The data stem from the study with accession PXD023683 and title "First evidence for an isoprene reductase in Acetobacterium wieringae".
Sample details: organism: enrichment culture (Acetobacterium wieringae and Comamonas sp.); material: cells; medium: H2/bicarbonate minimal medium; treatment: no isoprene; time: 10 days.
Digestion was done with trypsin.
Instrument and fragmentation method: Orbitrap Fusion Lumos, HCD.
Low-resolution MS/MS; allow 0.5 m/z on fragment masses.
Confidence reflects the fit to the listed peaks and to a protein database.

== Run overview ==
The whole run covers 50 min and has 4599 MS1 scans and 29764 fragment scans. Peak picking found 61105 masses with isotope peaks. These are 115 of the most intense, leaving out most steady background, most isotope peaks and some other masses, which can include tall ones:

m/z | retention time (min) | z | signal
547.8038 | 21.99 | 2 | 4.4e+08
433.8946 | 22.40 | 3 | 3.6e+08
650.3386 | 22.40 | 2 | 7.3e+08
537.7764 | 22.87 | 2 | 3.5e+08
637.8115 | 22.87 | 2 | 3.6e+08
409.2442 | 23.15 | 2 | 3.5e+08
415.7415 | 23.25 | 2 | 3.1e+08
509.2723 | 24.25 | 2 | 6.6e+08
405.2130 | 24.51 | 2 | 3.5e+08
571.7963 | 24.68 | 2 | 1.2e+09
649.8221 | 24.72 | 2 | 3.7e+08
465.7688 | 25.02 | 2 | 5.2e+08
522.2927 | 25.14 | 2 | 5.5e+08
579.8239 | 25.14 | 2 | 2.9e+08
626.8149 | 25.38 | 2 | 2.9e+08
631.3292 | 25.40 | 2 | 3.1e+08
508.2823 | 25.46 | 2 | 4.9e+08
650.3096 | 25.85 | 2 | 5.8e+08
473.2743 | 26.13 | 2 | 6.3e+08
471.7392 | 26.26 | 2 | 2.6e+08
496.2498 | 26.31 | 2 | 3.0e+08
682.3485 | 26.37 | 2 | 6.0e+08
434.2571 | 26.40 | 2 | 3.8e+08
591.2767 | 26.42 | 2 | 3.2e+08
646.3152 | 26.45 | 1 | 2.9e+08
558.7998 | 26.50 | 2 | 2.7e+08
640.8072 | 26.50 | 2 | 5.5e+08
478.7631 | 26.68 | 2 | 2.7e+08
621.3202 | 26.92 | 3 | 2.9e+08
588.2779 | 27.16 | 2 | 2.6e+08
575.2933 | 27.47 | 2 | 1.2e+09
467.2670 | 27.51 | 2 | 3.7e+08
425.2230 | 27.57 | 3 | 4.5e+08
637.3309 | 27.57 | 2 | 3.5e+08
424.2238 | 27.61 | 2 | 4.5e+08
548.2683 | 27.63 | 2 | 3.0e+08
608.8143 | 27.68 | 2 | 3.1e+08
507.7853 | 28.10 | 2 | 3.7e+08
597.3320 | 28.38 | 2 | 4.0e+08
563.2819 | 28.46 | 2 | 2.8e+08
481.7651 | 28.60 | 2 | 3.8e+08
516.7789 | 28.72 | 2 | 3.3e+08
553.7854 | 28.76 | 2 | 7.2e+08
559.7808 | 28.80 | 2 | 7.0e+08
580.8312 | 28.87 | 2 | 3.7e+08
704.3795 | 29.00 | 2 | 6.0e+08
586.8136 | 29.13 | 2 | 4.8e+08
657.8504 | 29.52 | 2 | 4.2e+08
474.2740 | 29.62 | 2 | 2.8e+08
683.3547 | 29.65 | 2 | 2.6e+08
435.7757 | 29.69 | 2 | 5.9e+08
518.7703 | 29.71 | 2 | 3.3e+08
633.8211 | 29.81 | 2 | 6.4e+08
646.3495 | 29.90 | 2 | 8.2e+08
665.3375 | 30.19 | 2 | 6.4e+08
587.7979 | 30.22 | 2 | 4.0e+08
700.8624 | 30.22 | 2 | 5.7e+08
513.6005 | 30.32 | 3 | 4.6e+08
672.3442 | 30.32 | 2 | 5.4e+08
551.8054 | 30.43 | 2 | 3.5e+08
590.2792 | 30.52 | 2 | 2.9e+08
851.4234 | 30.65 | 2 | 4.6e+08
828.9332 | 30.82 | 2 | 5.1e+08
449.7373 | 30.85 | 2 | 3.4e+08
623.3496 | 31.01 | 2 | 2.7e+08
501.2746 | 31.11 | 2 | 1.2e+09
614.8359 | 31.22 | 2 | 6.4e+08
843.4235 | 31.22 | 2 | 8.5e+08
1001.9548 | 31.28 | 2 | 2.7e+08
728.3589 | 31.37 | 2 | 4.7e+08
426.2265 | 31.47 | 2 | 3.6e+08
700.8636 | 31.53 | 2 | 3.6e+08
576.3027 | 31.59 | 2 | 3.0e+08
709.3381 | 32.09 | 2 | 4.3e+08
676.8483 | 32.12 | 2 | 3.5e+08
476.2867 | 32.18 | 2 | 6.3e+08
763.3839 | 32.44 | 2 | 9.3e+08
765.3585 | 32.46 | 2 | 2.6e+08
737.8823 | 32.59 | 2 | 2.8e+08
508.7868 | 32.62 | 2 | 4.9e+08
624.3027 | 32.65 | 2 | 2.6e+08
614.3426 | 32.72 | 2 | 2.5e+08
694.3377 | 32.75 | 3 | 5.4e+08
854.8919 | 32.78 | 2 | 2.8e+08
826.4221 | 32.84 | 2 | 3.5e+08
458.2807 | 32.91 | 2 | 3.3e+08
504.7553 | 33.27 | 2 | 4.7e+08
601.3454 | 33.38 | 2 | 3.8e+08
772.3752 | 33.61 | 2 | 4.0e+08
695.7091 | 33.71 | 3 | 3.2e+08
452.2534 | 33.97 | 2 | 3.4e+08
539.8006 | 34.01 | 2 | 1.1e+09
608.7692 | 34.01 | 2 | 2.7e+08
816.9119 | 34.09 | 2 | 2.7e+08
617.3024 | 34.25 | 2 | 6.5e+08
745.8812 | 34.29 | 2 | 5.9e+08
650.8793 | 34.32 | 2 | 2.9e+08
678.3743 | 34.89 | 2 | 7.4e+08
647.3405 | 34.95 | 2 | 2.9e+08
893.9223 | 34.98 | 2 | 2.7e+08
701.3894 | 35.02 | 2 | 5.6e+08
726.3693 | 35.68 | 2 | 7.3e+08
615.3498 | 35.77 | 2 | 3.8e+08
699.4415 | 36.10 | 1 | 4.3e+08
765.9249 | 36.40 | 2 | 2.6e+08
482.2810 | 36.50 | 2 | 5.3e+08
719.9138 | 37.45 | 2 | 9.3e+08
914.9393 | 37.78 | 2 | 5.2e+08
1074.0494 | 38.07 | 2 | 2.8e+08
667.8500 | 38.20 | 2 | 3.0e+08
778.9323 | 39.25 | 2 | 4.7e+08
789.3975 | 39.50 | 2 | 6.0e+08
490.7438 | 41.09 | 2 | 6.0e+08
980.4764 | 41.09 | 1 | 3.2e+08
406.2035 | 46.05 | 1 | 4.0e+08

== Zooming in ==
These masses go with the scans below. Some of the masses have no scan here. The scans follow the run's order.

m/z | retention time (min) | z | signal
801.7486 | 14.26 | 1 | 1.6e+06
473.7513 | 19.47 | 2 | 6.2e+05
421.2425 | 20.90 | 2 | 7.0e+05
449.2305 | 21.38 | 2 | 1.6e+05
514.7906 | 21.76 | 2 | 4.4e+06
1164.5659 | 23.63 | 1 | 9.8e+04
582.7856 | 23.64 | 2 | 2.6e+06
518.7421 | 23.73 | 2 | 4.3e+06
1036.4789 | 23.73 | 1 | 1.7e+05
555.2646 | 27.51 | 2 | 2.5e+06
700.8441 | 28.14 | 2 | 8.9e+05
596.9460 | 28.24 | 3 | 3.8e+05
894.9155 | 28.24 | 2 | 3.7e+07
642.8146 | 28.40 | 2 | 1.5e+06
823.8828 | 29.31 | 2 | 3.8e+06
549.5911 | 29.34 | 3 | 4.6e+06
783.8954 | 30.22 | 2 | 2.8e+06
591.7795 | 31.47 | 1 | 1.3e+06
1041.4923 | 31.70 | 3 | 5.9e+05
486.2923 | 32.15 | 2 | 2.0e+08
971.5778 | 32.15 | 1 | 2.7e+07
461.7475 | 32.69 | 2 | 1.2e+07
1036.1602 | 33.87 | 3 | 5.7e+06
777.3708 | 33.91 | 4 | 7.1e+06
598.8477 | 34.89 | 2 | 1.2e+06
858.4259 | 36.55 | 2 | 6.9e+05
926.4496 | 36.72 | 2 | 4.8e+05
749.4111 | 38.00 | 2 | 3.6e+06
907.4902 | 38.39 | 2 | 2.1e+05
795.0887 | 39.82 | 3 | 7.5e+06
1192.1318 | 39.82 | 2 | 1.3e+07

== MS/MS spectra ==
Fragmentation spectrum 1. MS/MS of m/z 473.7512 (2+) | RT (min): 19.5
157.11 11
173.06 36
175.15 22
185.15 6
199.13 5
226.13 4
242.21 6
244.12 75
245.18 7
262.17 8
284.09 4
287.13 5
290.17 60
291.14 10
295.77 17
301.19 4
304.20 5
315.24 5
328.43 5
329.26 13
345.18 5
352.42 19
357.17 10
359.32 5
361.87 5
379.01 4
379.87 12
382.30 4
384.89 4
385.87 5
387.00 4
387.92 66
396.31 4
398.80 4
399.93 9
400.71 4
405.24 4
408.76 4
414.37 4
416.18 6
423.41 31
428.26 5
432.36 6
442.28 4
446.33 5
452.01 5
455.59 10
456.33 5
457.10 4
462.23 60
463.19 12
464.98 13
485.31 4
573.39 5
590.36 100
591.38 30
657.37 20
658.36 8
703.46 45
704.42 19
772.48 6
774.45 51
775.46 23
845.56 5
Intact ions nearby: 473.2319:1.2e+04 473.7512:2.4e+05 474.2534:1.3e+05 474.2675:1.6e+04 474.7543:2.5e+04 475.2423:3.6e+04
Best candidate: TAAIKGDDR
Est. probability: 0.99
Fragment annotation:
m/z 157.11: y1-H2O
m/z 173.06: b2
m/z 175.15: y1
m/z 226.13: b3-H2O
m/z 244.12: b3
m/z 290.17: y2
m/z 295.77: y5^2
m/z 329.26: a4 or b7^2
m/z 352.42: y6^2
m/z 357.17: b4
m/z 387.92: y7^2
m/z 405.24: y3
m/z 423.41: y8^2
m/z 462.23: y4
m/z 463.19: y4+i
m/z 464.98: precursor-H2O^2
m/z 485.31: b5
m/z 573.39: y5-NH3
m/z 590.36: y5
m/z 591.38: y5+i
m/z 657.37: b7
m/z 658.36: b7+i
m/z 703.46: y6
m/z 704.42: y6+i
m/z 772.48: b8
m/z 774.45: y7
m/z 775.46: y7+i
m/z 845.56: y8

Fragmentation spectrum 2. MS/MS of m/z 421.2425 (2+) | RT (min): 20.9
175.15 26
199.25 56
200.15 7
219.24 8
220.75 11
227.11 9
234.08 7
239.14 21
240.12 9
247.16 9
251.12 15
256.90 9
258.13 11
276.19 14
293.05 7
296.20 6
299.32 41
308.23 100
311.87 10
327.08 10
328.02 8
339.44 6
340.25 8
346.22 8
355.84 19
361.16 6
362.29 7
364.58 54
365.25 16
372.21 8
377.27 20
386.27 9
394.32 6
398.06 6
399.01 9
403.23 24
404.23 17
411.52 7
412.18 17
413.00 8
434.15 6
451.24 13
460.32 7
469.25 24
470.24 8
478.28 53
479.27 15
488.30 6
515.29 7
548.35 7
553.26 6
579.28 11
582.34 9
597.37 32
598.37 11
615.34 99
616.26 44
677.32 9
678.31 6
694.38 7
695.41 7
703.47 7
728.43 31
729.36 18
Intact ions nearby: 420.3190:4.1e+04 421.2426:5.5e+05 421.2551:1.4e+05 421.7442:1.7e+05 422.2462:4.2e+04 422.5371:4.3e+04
Best candidate: LLHTTEK
Est. probability: 0.95
Fragment annotation:
m/z 199.25: a2
m/z 227.11: b2
m/z 276.19: y2
m/z 308.23: y5^2
m/z 346.22: b3-H2O
m/z 377.27: y3
m/z 412.18: precursor-H2O^2
m/z 460.32: y4-H2O
m/z 478.28: y4
m/z 479.27: y4+i
m/z 548.35: b5-H2O
m/z 615.34: y5
m/z 616.26: y5+i
m/z 677.32: b6-H2O
m/z 695.41: b6
m/z 728.43: y6
m/z 729.36: y6+i

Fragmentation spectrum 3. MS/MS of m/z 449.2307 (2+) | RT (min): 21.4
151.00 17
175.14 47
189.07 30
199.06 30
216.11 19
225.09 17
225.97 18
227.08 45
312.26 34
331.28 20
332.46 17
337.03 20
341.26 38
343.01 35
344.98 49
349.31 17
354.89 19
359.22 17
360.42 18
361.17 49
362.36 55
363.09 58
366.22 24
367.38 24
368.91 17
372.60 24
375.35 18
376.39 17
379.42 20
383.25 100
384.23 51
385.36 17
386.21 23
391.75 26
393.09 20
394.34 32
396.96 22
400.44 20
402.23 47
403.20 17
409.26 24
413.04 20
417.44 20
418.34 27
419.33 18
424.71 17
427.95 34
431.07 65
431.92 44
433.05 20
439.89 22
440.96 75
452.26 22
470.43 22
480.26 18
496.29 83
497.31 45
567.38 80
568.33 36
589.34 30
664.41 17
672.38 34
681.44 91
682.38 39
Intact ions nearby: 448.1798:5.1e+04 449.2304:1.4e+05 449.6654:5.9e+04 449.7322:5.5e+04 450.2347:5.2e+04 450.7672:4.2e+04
Best candidate: DTNALAHR
Est. probability: 0.99
Fragment annotation:
m/z 175.14: y1
m/z 189.07: a2
m/z 199.06: b2-H2O
m/z 312.26: y2
m/z 331.28: b3
m/z 341.26: y6^2
m/z 366.22: y3-NH3
m/z 383.25: y3
m/z 391.75: y7^2
m/z 402.23: b4
m/z 403.20: b4+i
m/z 496.29: y4
m/z 567.38: y5
m/z 568.33: y5+i
m/z 664.41: y6-NH3
m/z 681.44: y6
m/z 682.38: y6+i

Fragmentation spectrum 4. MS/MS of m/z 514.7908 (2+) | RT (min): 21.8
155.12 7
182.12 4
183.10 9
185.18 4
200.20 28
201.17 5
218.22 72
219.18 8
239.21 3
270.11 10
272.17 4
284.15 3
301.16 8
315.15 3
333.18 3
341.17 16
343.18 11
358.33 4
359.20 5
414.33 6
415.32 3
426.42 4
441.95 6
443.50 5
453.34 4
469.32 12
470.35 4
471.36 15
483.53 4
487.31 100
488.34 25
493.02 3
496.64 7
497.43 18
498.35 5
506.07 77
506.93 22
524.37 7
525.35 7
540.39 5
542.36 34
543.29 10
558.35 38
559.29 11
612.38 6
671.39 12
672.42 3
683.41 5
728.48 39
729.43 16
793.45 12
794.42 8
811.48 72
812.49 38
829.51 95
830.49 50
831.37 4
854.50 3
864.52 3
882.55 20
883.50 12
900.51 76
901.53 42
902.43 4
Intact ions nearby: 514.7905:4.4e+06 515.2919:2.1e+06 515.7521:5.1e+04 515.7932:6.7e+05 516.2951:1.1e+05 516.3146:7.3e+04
Best candidate: KATGLAPGDAK
Est. probability: 0.99
Fragment annotation:
m/z 182.12: b2-H2O
m/z 183.10: b2-NH3
m/z 200.20: b2
m/z 218.22: y2
m/z 284.15: b3-NH3
m/z 301.16: b3
m/z 315.15: y3-H2O
m/z 333.18: y3
m/z 341.17: b4-NH3
m/z 358.33: b4
m/z 453.34: b5-H2O
m/z 469.32: y5-H2O
m/z 471.36: b5
m/z 487.31: y5
m/z 488.34: y5+i
m/z 506.07: precursor-H2O^2
m/z 524.37: b6-H2O
m/z 540.39: y6-H2O
m/z 542.36: b6
m/z 543.29: b6+i
m/z 558.35: y6
m/z 559.29: y6+i
m/z 671.39: y7
m/z 672.42: y7+i
m/z 728.48: y8
m/z 729.43: y8+i
m/z 793.45: b9-H2O
m/z 811.48: b9
m/z 812.49: b9+i
m/z 829.51: y9
m/z 830.49: y9+i
m/z 854.50: a10
m/z 864.52: b10-H2O
m/z 882.55: b10
m/z 900.51: y10
m/z 901.53: y10+i

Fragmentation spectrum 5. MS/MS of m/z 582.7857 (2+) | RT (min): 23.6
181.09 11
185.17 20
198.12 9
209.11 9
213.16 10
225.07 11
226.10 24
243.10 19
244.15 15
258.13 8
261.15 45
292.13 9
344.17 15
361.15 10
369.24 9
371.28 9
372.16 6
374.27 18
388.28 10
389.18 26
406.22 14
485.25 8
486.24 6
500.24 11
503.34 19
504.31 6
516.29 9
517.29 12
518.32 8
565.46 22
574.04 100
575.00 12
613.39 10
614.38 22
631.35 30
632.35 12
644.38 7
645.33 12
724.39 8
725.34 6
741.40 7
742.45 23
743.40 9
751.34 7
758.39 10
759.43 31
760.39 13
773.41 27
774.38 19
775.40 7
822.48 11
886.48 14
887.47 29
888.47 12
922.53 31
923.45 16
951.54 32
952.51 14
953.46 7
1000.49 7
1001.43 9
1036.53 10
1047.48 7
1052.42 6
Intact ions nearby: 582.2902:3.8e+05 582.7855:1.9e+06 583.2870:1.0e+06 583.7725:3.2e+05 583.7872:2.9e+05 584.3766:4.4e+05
Best candidate: QNYQQEINK
Est. probability: 0.99
Fragment annotation:
m/z 225.07: b2-H2O
m/z 226.10: b2-NH3
m/z 243.10: b2
m/z 261.15: y2
m/z 374.27: y3
m/z 388.28: b3-H2O
m/z 389.18: b3-NH3
m/z 406.22: b3
m/z 485.25: y4-H2O
m/z 503.34: y4
m/z 504.31: y4+i
m/z 516.29: b4-H2O
m/z 517.29: b4-NH3
m/z 574.04: precursor-H2O^2
m/z 613.39: y5-H2O
m/z 614.38: y5-NH3
m/z 631.35: y5
m/z 632.35: y5+i
m/z 644.38: b5-H2O
m/z 645.33: b5-NH3
m/z 741.40: y6-H2O
m/z 759.43: y6
m/z 760.39: y6+i
m/z 773.41: b6-H2O
m/z 886.48: b7-H2O
m/z 887.47: b7-NH3
m/z 888.47: b7-NH3+i
m/z 922.53: y7
m/z 923.45: y7+i
m/z 1000.49: b8-H2O
m/z 1001.43: b8-NH3
m/z 1036.53: y8

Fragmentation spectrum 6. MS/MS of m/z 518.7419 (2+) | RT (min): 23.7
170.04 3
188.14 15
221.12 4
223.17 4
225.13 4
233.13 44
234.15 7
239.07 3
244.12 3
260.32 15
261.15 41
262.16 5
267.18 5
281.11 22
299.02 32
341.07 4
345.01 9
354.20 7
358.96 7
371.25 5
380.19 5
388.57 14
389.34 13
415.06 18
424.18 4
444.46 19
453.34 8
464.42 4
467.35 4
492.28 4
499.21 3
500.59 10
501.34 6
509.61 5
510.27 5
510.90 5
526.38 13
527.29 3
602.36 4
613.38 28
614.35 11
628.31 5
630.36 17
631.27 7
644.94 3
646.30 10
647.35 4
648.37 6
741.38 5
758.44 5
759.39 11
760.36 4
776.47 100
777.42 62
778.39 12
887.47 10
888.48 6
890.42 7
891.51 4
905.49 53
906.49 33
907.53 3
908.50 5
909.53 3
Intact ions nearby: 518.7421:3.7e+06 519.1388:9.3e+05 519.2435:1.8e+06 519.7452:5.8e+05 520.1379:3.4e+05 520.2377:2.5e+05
Best candidate: MEYSHEIK
Est. probability: 0.99
Fragment annotation:
m/z 233.13: a2
m/z 260.32: y2
m/z 261.15: b2
m/z 371.25: y3-H2O
m/z 389.34: y3
m/z 424.18: b3
m/z 444.46: y7-H2O^2
m/z 453.34: y7^2
m/z 526.38: y4
m/z 527.29: y4+i
m/z 613.38: y5
m/z 614.35: y5+i
m/z 630.36: b5-H2O
m/z 631.27: b5-H2O+i
m/z 648.37: b5
m/z 758.44: y6-H2O
m/z 759.39: b6-H2O or y6-NH3
m/z 776.47: y6
m/z 887.47: y7-H2O
m/z 890.42: b7
m/z 891.51: b7+i
m/z 905.49: y7
m/z 906.49: y7+i

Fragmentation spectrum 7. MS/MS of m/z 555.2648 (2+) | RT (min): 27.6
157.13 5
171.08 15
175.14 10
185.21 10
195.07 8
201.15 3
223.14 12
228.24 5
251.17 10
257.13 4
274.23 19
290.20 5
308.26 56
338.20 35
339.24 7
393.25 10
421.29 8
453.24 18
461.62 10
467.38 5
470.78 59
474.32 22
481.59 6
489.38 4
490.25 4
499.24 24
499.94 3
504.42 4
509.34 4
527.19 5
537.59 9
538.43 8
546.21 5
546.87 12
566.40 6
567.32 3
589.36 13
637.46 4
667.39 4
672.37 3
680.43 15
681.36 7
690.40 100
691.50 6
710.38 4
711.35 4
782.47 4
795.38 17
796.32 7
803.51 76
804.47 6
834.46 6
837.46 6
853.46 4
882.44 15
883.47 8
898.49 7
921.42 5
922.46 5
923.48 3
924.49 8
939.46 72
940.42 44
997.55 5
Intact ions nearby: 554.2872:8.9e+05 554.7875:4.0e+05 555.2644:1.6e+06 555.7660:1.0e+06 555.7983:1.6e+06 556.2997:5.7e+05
Best candidate: GLGSDNIDYR
Est. probability: 0.99
Fragment annotation:
m/z 157.13: y1-H2O
m/z 171.08: b2
m/z 175.14: y1
m/z 228.24: b3
m/z 338.20: y2
m/z 453.24: y3
m/z 527.19: b6-NH3
m/z 566.40: y4
m/z 680.43: y5
m/z 681.36: y5+i
m/z 795.38: y6
m/z 796.32: y6+i
m/z 882.44: y7
m/z 883.47: y7+i
m/z 921.42: y8-H2O
m/z 922.46: y8-NH3
m/z 939.46: y8
m/z 940.42: y8+i

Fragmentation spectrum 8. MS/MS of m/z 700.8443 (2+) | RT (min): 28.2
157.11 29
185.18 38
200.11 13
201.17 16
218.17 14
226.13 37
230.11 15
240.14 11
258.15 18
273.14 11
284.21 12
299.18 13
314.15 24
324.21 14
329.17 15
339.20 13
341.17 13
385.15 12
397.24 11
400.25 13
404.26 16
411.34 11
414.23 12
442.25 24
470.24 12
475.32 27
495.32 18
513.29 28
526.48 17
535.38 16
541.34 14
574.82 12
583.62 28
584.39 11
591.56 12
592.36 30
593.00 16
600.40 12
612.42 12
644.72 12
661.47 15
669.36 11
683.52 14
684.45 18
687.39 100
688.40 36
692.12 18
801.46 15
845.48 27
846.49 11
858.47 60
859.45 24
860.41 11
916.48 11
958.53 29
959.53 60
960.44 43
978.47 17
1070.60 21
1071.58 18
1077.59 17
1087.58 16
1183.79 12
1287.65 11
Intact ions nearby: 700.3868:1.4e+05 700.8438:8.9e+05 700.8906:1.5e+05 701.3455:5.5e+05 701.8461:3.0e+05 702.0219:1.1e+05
Best candidate: LAEQTGNPDAWAK
Est. probability: 0.99
Fragment annotation:
m/z 157.11: a2
m/z 185.18: b2
m/z 200.11: y2-H2O
m/z 201.17: y2-NH3
m/z 218.17: y2
m/z 314.15: b3
m/z 404.26: y3
m/z 414.23: a4
m/z 442.25: b4
m/z 475.32: y4
m/z 600.40: b6
m/z 669.36: y6-H2O
m/z 687.39: y6
m/z 688.40: y6+i
m/z 692.12: precursor-H2O^2
m/z 801.46: y7
m/z 858.47: y8
m/z 859.45: y8+i
m/z 959.53: y9
m/z 960.44: y9+i
m/z 1087.58: y10
m/z 1287.65: y12

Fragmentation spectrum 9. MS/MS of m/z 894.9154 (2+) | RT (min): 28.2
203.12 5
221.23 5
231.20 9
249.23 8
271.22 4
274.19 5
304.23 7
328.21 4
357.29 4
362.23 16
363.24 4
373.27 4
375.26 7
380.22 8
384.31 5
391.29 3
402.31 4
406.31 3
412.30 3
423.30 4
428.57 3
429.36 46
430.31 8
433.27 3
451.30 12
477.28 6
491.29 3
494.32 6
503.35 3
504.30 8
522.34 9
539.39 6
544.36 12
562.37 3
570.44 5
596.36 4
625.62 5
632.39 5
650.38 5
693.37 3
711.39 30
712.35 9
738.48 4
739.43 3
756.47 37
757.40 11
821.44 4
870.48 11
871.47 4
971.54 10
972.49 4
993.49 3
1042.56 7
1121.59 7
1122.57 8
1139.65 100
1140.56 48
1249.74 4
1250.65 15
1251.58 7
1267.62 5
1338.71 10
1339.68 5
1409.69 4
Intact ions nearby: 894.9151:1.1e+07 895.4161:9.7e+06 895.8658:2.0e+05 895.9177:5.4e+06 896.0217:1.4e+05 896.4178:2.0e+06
Best candidate: FTMAAQPATNPDDPNAK
Est. probability: 0.99
Fragment annotation:
m/z 221.23: a2
m/z 231.20: b2-H2O
m/z 249.23: b2
m/z 362.23: b3-H2O
m/z 380.22: b3
m/z 412.30: y4-NH3
m/z 423.30: a4
m/z 429.36: y4
m/z 430.31: y4+i
m/z 433.27: b4-H2O
m/z 451.30: b4
m/z 494.32: a5
m/z 504.30: b5-H2O
m/z 522.34: b5
m/z 544.36: y5
m/z 570.44: y11^2
m/z 632.39: b6-H2O
m/z 650.38: b6
m/z 738.48: y7-H2O
m/z 756.47: y7
m/z 757.40: y7+i
m/z 821.44: y16^2
m/z 870.48: y8
m/z 871.47: y8+i
m/z 971.54: y9
m/z 972.49: y9+i
m/z 1042.56: y10
m/z 1121.59: y11-H2O
m/z 1122.57: y11-NH3
m/z 1139.65: y11
m/z 1140.56: y11+i
m/z 1249.74: y12-H2O
m/z 1250.65: y12-NH3
m/z 1251.58: y12-NH3+i
m/z 1267.62: y12
m/z 1338.71: y13
m/z 1339.68: y13+i
m/z 1409.69: y14

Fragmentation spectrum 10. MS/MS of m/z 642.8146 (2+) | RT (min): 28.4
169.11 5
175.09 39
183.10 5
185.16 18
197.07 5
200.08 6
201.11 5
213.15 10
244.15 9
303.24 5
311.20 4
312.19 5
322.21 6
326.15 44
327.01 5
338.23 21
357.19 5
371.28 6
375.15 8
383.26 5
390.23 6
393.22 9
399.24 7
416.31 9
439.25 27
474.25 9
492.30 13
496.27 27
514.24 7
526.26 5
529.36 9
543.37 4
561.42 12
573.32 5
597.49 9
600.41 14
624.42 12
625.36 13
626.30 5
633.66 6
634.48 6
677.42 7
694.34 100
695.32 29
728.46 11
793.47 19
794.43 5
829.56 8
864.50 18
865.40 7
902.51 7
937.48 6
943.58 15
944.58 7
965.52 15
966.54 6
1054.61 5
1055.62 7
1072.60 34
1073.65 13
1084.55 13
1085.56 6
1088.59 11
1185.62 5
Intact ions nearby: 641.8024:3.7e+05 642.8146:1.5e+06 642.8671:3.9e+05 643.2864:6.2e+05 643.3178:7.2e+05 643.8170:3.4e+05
Best candidate: VGYTAVPGSDYR
Est. probability: 0.99
Fragment annotation:
m/z 175.09: y1
m/z 338.23: y2
m/z 393.22: a4
m/z 474.25: b5-H2O
m/z 492.30: b5
m/z 573.32: b6-H2O
m/z 597.49: y5
m/z 677.42: y6-NH3
m/z 694.34: y6
m/z 695.32: y6+i
m/z 793.47: y7
m/z 794.43: y7+i
m/z 864.50: y8
m/z 865.40: y8+i
m/z 965.52: y9
m/z 966.54: y9+i
m/z 1185.62: y11

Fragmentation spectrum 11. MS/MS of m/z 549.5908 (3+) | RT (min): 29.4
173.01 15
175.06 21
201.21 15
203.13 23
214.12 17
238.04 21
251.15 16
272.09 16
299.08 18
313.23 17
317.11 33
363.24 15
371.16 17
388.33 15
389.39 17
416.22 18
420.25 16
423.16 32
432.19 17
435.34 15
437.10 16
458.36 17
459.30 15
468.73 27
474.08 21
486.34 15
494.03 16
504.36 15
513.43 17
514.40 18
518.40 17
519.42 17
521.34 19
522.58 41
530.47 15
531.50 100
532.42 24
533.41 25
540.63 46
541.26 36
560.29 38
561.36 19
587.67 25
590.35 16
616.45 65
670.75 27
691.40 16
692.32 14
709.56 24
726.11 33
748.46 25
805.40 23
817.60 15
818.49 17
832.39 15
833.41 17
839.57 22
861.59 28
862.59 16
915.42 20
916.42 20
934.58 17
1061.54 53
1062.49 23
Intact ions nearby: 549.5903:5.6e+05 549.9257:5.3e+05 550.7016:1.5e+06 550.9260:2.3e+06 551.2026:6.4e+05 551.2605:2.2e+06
Best candidate: DSNVGIGAQNMHFEK
Est. probability: 0.99
Fragment annotation:
m/z 175.06: a2
m/z 203.13: b2
m/z 299.08: b3-H2O
m/z 313.23: b7-H2O^2
m/z 317.11: b3
m/z 416.22: b4
m/z 423.16: y3
m/z 531.50: y9^2
m/z 560.29: y4
m/z 616.45: y11^2
m/z 691.40: y5
m/z 805.40: y6
m/z 1061.54: y9
m/z 1062.49: y9+i

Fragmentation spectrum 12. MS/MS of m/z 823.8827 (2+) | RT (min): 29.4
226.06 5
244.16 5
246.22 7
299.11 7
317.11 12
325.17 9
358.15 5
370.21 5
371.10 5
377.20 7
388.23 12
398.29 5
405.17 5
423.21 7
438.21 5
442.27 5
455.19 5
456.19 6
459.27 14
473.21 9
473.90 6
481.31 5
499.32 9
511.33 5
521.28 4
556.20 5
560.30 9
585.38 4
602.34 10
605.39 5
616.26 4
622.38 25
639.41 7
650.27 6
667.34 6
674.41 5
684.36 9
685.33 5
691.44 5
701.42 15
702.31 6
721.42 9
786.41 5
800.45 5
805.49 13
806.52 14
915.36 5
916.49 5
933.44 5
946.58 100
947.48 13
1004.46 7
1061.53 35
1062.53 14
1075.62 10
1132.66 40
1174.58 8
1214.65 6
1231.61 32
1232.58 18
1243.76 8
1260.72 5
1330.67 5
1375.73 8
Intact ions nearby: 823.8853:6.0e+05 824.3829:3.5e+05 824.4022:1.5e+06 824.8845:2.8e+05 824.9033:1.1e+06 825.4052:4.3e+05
Same neutral mass as scan 11, at another charge and at about the same time. Shared peaks include scan 11's b3, y3, y4, y5, y6, y9 and y11^2.
Best candidate: DSNVGIGAQNMHFEK
Est. probability: 0.99
Fragment annotation:
m/z 299.11: b3-H2O
m/z 317.11: b3
m/z 388.23: a4
m/z 398.29: b4-H2O
m/z 405.17: y3-H2O
m/z 423.21: y3
m/z 455.19: b5-H2O
m/z 456.19: b5-NH3
m/z 473.21: b5
m/z 560.30: y4
m/z 616.26: y11^2
m/z 674.41: y5-NH3
m/z 691.44: y5
m/z 805.49: y6
m/z 915.36: y7-H2O
m/z 916.49: y7-NH3
m/z 933.44: y7
m/z 1004.46: y8
m/z 1061.53: y9
m/z 1062.53: y9+i
m/z 1174.58: y10
m/z 1214.65: y11-NH3
m/z 1231.61: y11
m/z 1232.58: y11+i
m/z 1330.67: y12

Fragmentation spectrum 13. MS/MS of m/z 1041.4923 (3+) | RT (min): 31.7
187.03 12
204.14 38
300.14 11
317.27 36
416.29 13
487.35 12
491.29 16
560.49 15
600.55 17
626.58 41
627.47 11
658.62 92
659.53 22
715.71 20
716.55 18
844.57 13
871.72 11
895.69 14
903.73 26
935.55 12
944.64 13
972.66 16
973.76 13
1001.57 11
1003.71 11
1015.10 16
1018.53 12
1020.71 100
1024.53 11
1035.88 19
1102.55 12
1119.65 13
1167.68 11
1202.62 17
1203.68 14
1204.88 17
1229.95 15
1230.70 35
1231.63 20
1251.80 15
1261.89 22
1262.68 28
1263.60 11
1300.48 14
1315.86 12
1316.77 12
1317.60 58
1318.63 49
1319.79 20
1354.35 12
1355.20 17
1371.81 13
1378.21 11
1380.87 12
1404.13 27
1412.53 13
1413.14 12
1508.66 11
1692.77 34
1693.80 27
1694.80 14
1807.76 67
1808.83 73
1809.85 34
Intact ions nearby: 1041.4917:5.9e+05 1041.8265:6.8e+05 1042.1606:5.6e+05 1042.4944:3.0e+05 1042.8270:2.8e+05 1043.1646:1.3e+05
Best candidate: DAISESDRNNQSPYDDPVM(ox)KEDIAVLGK
Est. probability: 0.99
Fragment annotation:
m/z 187.03: b2
m/z 204.14: y2
m/z 300.14: b3
m/z 317.27: y3
m/z 416.29: y4
m/z 487.35: y5
m/z 560.49: y10^2
m/z 600.55: y6
m/z 658.62: y12^2
m/z 844.57: y8
m/z 903.73: y16^2
m/z 972.66: y9
m/z 973.76: y9+i
m/z 1035.88: precursor-H2O^3
m/z 1102.55: b10
m/z 1119.65: y10
m/z 1202.62: a11
m/z 1204.88: b21^2
m/z 1230.70: b11
m/z 1231.63: b11+i
m/z 1251.80: y22-H2O^2
m/z 1261.89: b22^2
m/z 1300.48: b12-NH3
m/z 1315.86: y12
m/z 1316.77: y12+i
m/z 1317.60: b12
m/z 1354.35: b24^2
m/z 1404.13: b25^2
m/z 1412.53: y25^2
m/z 1692.77: b15
m/z 1693.80: b15+i
m/z 1807.76: b16
m/z 1808.83: b16+i

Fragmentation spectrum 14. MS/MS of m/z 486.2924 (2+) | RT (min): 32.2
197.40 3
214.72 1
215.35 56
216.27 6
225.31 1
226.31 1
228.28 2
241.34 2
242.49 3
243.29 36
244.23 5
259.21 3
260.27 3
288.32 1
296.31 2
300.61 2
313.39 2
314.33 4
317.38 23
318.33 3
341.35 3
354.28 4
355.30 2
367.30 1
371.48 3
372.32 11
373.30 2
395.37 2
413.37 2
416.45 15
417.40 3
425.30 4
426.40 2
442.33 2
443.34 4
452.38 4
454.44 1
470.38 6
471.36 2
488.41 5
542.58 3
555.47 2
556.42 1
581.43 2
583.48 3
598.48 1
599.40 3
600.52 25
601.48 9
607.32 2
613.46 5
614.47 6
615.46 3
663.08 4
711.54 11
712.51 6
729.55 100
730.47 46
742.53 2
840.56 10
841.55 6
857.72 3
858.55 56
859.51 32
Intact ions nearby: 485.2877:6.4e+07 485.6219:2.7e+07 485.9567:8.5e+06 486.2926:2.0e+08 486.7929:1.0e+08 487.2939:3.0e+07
Best candidate: LEELAVGIK
Est. probability: 0.99
Fragment annotation:
m/z 215.35: a2
m/z 243.29: b2
m/z 260.27: y2
m/z 317.38: y3
m/z 354.28: b3-H2O
m/z 372.32: b3
m/z 373.30: b3+i
m/z 416.45: y4
m/z 417.40: y4+i
m/z 470.38: y5-NH3
m/z 471.36: y5-NH3+i
m/z 583.48: y6-NH3
m/z 600.52: y6
m/z 601.48: y6+i
m/z 711.54: y7-H2O
m/z 729.55: y7
m/z 730.47: y7+i
m/z 840.56: y8-H2O
m/z 858.55: y8
m/z 859.51: y8+i

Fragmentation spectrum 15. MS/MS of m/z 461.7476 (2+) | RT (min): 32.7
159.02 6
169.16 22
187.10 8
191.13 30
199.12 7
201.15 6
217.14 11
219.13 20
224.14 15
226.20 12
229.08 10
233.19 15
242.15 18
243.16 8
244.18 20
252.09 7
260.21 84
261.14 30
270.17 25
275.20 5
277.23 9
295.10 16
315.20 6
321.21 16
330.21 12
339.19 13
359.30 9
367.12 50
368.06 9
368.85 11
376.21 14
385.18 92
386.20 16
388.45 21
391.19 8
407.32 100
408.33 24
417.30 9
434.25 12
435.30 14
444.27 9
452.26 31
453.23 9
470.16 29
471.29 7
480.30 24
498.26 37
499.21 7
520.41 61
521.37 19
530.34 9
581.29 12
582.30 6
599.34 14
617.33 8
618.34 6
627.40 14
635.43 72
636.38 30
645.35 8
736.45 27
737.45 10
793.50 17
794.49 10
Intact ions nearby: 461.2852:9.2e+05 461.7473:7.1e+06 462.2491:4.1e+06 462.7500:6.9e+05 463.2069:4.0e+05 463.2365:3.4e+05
Best candidate: EGTDLFLK
Est. probability: 0.95
Fragment annotation:
m/z 159.02: a2
m/z 169.16: b2-H2O
m/z 187.10: b2
m/z 260.21: y2 or a3
m/z 270.17: b3-H2O
m/z 368.85: y6^2
m/z 385.18: b4-H2O
m/z 386.20: b4-H2O+i
m/z 407.32: y3
m/z 408.33: y3+i
m/z 452.26: precursor-H2O^2
m/z 498.26: b5-H2O
m/z 499.21: b5-H2O+i
m/z 520.41: y4
m/z 521.37: y4+i
m/z 617.33: y5-H2O
m/z 635.43: y5
m/z 636.38: y5+i
m/z 645.35: b6-H2O
m/z 736.45: y6
m/z 737.45: y6+i
m/z 793.50: y7
m/z 794.49: y7+i

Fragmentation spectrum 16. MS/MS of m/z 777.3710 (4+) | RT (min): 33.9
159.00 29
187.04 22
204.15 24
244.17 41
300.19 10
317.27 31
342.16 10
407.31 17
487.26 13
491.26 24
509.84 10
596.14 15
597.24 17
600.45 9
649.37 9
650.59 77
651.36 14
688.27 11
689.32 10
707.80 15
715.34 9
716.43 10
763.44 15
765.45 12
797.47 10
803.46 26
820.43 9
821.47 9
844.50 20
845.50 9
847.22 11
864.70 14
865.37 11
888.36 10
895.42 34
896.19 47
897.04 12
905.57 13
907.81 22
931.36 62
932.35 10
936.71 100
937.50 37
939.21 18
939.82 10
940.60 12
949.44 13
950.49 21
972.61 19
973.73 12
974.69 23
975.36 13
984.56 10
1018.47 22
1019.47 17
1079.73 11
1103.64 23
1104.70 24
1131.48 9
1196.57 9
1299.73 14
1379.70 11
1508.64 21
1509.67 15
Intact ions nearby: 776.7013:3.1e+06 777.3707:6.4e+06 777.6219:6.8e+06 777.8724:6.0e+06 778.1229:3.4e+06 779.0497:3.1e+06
Against scan 13, the neutral mass is about 16.00 Da lighter. Shared peaks include that scan's b2, b3, y2, y3, y5, y6, y8 and y9. Moved by the same mass, divided by the ion's charge: that scan's b21^2 to 1196.57, y10 to 1103.64, y12 to 1299.73, y12^2 to 650.59.
Best candidate: DAISESDRNNQSPYDDPVMKEDIAVLGK
Est. probability: 0.99
Fragment annotation:
m/z 187.04: b2
m/z 204.15: y2
m/z 244.17: y5^2
m/z 300.19: b3
m/z 317.27: y3
m/z 487.26: y5
m/z 600.45: y6
m/z 650.59: y12^2
m/z 715.34: y7
m/z 765.45: y14^2
m/z 844.50: y8
m/z 845.50: y8+i
m/z 847.22: y15^2 or b15^2
m/z 864.70: y23^3
m/z 895.42: y16^2 or b16-H2O^2
m/z 936.71: y25^3
m/z 939.21: y17^2
m/z 972.61: y9
m/z 973.73: y9+i
m/z 1103.64: y10
m/z 1196.57: b21^2
m/z 1299.73: y12

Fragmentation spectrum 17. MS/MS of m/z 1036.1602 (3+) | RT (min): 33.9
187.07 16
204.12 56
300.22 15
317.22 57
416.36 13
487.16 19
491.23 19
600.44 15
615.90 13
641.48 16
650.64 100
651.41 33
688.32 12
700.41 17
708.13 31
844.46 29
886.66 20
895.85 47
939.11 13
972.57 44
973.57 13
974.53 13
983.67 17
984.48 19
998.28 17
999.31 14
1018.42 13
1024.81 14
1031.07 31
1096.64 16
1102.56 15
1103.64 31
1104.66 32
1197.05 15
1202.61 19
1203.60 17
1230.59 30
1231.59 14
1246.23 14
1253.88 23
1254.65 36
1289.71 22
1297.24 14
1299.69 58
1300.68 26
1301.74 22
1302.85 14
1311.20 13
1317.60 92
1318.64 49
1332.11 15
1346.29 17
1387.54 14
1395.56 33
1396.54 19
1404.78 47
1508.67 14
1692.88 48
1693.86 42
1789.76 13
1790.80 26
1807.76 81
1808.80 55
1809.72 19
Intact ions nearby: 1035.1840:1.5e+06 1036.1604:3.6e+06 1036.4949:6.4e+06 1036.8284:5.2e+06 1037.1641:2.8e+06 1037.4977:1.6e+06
The same neutral mass as scan 16, at another charge and at about the same time. The peaks in common include that scan's y3, y6, y8, y9, y10, y12, y12^2 and y17^2.
Best candidate: DAISESDRNNQSPYDDPVMKEDIAVLGK
Est. probability: 0.99
Fragment annotation:
m/z 187.07: b2
m/z 204.12: y2
m/z 300.22: b3
m/z 317.22: y3
m/z 416.36: y4
m/z 487.16: y9^2 or y5
m/z 600.44: y6
m/z 615.90: b11^2
m/z 650.64: y12^2
m/z 708.13: b13^2 or y13^2
m/z 844.46: y8
m/z 886.66: y16-H2O^2
m/z 939.11: y17^2
m/z 972.57: y9
m/z 973.57: y9+i
m/z 1102.56: b10
m/z 1103.64: y10
m/z 1202.61: y11 or a11
m/z 1230.59: b11
m/z 1231.59: b11+i
m/z 1253.88: b22^2
m/z 1299.69: y12
m/z 1300.68: y12+i
m/z 1317.60: b12
m/z 1318.64: b12+i
m/z 1346.29: b24^2
m/z 1395.56: b25^2
m/z 1692.88: y15
m/z 1693.86: y15+i
m/z 1789.76: b16-H2O
m/z 1807.76: b16
m/z 1808.80: b16+i

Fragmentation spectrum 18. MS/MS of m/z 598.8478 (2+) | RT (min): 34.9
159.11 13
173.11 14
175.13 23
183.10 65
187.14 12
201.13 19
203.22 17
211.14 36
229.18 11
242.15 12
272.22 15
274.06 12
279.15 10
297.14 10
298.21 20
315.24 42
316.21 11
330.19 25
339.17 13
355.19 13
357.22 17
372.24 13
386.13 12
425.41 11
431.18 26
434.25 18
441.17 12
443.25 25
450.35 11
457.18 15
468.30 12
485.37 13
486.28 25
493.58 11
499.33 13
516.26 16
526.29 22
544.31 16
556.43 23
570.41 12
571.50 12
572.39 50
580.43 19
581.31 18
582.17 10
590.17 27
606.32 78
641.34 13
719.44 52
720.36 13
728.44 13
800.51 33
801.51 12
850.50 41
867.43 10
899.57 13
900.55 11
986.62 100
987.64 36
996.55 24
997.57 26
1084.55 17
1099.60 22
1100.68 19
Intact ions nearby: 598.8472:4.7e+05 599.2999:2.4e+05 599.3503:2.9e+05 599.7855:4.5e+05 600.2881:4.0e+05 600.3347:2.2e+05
Best candidate: PLSVEDLKPAK
Est. probability: 0.99
Fragment annotation:
m/z 183.10: a2
m/z 201.13: y2-NH3
m/z 211.14: b2
m/z 297.14: y3-H2O
m/z 298.21: b3
m/z 315.24: y3
m/z 425.41: y4-H2O
m/z 443.25: y4
m/z 450.35: y8^2
m/z 526.29: b5
m/z 556.43: y5
m/z 641.34: b6
m/z 800.51: y7
m/z 801.51: y7+i
m/z 899.57: y8
m/z 986.62: y9
m/z 987.64: y9+i
m/z 1099.60: y10
m/z 1100.68: y10+i

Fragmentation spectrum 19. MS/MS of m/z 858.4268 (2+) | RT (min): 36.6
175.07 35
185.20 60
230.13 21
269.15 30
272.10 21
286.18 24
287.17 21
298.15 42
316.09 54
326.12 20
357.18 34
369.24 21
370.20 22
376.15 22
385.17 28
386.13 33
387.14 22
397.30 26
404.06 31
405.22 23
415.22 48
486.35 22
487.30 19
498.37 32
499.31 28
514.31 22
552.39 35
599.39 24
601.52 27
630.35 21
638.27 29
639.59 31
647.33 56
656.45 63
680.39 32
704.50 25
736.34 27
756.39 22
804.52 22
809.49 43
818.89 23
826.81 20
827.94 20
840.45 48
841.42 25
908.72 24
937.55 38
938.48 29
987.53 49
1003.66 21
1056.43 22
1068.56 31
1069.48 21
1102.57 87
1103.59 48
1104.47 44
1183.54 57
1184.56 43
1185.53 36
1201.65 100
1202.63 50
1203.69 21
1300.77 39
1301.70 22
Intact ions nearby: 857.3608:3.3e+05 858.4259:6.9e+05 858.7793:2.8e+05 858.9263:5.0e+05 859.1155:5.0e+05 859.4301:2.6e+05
Best candidate: DGNQALIEPMDVERK with an M+1 precursor
Est. probability: 0.60
Other candidates: DGNQALIEPMDIDRK with an M+1 precursor [0.15]; LDGEVVHQDTAFEVR with an M+1 precursor [0.10]; something unlisted [0.15]
Fragment annotation for the leading candidate:
m/z 269.15: b3-H2O
m/z 286.18: y2-NH3
m/z 397.30: b4-H2O
m/z 415.22: b4
m/z 486.35: b5
m/z 514.31: y4-NH3
m/z 599.39: b6
m/z 1003.66: y8
m/z 1300.77: y11
m/z 1301.70: y11+i

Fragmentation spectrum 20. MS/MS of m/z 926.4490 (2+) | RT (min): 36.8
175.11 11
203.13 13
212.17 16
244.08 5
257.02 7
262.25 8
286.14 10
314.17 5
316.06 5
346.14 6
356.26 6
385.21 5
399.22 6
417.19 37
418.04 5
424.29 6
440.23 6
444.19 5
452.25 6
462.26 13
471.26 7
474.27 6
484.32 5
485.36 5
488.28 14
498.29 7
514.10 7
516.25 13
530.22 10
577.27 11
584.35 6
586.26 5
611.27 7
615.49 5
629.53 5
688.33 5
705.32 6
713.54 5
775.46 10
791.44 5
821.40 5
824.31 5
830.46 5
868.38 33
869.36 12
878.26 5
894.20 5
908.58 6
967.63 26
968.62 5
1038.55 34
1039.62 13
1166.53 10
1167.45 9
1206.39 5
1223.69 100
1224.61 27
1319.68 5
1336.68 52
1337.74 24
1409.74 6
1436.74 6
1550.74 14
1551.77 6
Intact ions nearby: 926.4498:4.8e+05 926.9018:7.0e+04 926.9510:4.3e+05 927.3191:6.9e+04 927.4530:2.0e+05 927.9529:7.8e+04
Best candidate: AMVDVLGQAVYQDAESR
Est. probability: 0.99
Fragment annotation:
m/z 175.11: y1 or a2
m/z 203.13: b2
m/z 244.08: y2-H2O
m/z 262.25: y2
m/z 399.22: b4-H2O
m/z 417.19: b4
m/z 418.04: b4+i
m/z 444.19: y4-H2O
m/z 462.26: y4
m/z 484.32: y8^2
m/z 488.28: a5
m/z 498.29: b5-H2O
m/z 516.25: b5
m/z 577.27: y5
m/z 611.27: b6-H2O
m/z 688.33: y6-NH3
m/z 705.32: y6
m/z 868.38: y7
m/z 869.36: y7+i
m/z 967.63: y8 or b10-NH3
m/z 1038.55: y9
m/z 1039.62: y9+i
m/z 1166.53: y10
m/z 1167.45: y10+i
m/z 1223.69: y11
m/z 1224.61: y11+i
m/z 1319.68: y12-NH3
m/z 1336.68: y12
m/z 1337.74: y12+i
m/z 1550.74: y14
m/z 1551.77: y14+i

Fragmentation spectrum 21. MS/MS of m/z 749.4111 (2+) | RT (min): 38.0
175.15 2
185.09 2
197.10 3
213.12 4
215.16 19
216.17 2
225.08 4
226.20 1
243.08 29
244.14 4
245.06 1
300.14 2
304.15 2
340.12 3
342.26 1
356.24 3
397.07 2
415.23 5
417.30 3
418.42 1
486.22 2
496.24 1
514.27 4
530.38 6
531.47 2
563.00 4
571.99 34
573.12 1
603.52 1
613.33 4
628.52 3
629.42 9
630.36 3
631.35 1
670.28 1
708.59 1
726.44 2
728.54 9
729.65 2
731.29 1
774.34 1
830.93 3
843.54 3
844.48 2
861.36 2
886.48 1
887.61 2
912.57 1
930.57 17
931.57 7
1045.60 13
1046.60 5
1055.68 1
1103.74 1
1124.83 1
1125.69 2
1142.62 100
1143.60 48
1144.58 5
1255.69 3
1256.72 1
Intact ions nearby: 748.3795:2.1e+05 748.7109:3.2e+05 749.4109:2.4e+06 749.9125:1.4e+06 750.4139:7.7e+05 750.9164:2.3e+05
Best candidate: ELIPDSDVVLLER
Est. probability: 0.99
Fragment annotation:
m/z 175.15: y1
m/z 215.16: a2
m/z 225.08: b2-H2O
m/z 243.08: b2
m/z 304.15: y2
m/z 356.24: b3
m/z 417.30: y3
m/z 514.27: y9-H2O^2
m/z 530.38: y4
m/z 531.47: y4+i
m/z 563.00: y10-H2O^2
m/z 571.99: y10^2
m/z 628.52: y11^2
m/z 629.42: y5
m/z 630.36: y5+i
m/z 728.54: y6
m/z 729.65: y6+i
m/z 843.54: y7
m/z 930.57: y8
m/z 931.57: y8+i
m/z 1045.60: y9
m/z 1046.60: y9+i
m/z 1142.62: y10
m/z 1143.60: y10+i
m/z 1255.69: y11
m/z 1256.72: y11+i

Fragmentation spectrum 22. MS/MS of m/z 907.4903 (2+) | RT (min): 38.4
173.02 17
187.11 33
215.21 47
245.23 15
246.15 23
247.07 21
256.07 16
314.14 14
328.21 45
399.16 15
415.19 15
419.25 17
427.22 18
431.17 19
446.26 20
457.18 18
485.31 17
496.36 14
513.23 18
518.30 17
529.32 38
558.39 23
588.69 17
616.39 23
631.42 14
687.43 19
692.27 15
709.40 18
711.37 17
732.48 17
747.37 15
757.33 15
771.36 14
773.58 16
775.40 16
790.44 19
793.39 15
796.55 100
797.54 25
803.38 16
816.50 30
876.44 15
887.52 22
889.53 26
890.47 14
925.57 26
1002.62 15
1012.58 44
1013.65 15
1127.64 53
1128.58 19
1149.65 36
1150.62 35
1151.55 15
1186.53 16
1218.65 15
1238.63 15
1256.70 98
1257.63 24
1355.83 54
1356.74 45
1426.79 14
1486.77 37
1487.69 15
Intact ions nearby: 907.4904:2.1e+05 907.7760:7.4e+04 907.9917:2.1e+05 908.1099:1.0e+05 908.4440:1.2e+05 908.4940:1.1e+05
Best candidate: TLLMVEDSEPAVIQIR
Est. probability: 0.99
Fragment annotation:
m/z 187.11: a2
m/z 215.21: b2
m/z 328.21: b3
m/z 529.32: y4
m/z 558.39: b5
m/z 687.43: b6
m/z 796.55: y7
m/z 797.54: y7+i
m/z 889.53: b8
m/z 890.47: b8+i
m/z 925.57: y8
m/z 1012.58: y9
m/z 1013.65: y9+i
m/z 1127.64: y10
m/z 1128.58: y10+i
m/z 1186.53: b11
m/z 1238.63: y11-H2O
m/z 1256.70: y11
m/z 1257.63: y11+i
m/z 1355.83: y12
m/z 1356.74: y12+i
m/z 1486.77: y13
m/z 1487.69: y13+i

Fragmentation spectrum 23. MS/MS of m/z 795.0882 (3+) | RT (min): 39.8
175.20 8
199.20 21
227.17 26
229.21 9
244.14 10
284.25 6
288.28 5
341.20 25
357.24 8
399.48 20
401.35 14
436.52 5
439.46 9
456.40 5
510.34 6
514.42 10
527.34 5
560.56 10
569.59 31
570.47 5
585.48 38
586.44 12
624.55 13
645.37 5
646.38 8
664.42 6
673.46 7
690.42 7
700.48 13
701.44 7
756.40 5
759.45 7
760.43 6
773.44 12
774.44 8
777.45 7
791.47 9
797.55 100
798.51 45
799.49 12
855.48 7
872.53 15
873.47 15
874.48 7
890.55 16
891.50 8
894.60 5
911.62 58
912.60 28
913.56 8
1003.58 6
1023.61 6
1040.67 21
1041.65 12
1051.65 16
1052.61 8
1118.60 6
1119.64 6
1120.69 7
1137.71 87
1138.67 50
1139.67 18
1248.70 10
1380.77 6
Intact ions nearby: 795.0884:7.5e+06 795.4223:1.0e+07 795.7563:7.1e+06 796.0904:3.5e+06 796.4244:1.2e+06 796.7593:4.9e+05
Best candidate: LLGENYTVLDQPENPDAILLR
Est. probability: 0.99
Fragment annotation:
m/z 175.20: y1
m/z 199.20: a2
m/z 227.17: b2
m/z 284.25: b3
m/z 288.28: y2
m/z 399.48: y7^2
m/z 401.35: y3
m/z 456.40: y8^2
m/z 510.34: b5-NH3
m/z 514.42: y4
m/z 527.34: b5
m/z 569.59: y10^2
m/z 585.48: y5
m/z 586.44: y5+i
m/z 673.46: b6-NH3
m/z 690.42: b6
m/z 700.48: y6
m/z 701.44: y6+i
m/z 773.44: b7-H2O
m/z 791.47: b7
m/z 797.55: y7
m/z 798.51: y7+i
m/z 872.53: b8-H2O
m/z 890.55: b8
m/z 891.50: b8+i
m/z 894.60: y8-NH3
m/z 911.62: y8
m/z 912.60: y8+i
m/z 1003.58: b9
m/z 1023.61: y9-NH3
m/z 1040.67: y9
m/z 1041.65: y9+i
m/z 1118.60: b10
m/z 1120.69: y10-NH3
m/z 1137.71: y10
m/z 1138.67: y10+i
m/z 1248.70: y11-NH3
m/z 1380.77: y12

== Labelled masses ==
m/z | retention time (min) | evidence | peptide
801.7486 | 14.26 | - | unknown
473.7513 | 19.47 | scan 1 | TAAIKGDDR
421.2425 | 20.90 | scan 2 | LLHTTEK
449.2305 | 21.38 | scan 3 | DTNALAHR
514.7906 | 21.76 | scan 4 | KATGLAPGDAK
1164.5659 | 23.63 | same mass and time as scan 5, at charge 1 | QNYQQEINK
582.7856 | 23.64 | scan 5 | QNYQQEINK
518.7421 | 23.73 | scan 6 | MEYSHEIK
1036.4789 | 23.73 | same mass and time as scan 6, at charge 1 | MEYSHEIK
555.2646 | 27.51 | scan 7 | GLGSDNIDYR
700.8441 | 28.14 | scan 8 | LAEQTGNPDAWAK
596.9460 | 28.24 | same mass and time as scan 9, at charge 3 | FTMAAQPATNPDDPNAK
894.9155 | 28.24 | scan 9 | FTMAAQPATNPDDPNAK
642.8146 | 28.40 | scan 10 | VGYTAVPGSDYR
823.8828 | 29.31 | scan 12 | DSNVGIGAQNMHFEK
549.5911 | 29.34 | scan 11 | DSNVGIGAQNMHFEK
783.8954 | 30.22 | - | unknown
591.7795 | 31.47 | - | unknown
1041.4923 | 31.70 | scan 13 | DAISESDRNNQSPYDDPVM(ox)KEDIAVLGK
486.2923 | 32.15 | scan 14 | LEELAVGIK
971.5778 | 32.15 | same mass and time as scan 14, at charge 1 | LEELAVGIK
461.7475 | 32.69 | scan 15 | EGTDLFLK
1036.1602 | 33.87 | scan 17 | DAISESDRNNQSPYDDPVMKEDIAVLGK
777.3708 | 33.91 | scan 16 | DAISESDRNNQSPYDDPVMKEDIAVLGK
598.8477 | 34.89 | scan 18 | PLSVEDLKPAK
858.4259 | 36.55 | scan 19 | DGNQALIEPMDVERK with an M+1 precursor (uncertain)
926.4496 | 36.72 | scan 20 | AMVDVLGQAVYQDAESR
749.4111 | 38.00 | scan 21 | ELIPDSDVVLLER
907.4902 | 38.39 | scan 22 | TLLMVEDSEPAVIQIR
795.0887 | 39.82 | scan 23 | LLGENYTVLDQPENPDAILLR
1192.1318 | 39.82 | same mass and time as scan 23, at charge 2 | LLGENYTVLDQPENPDAILLR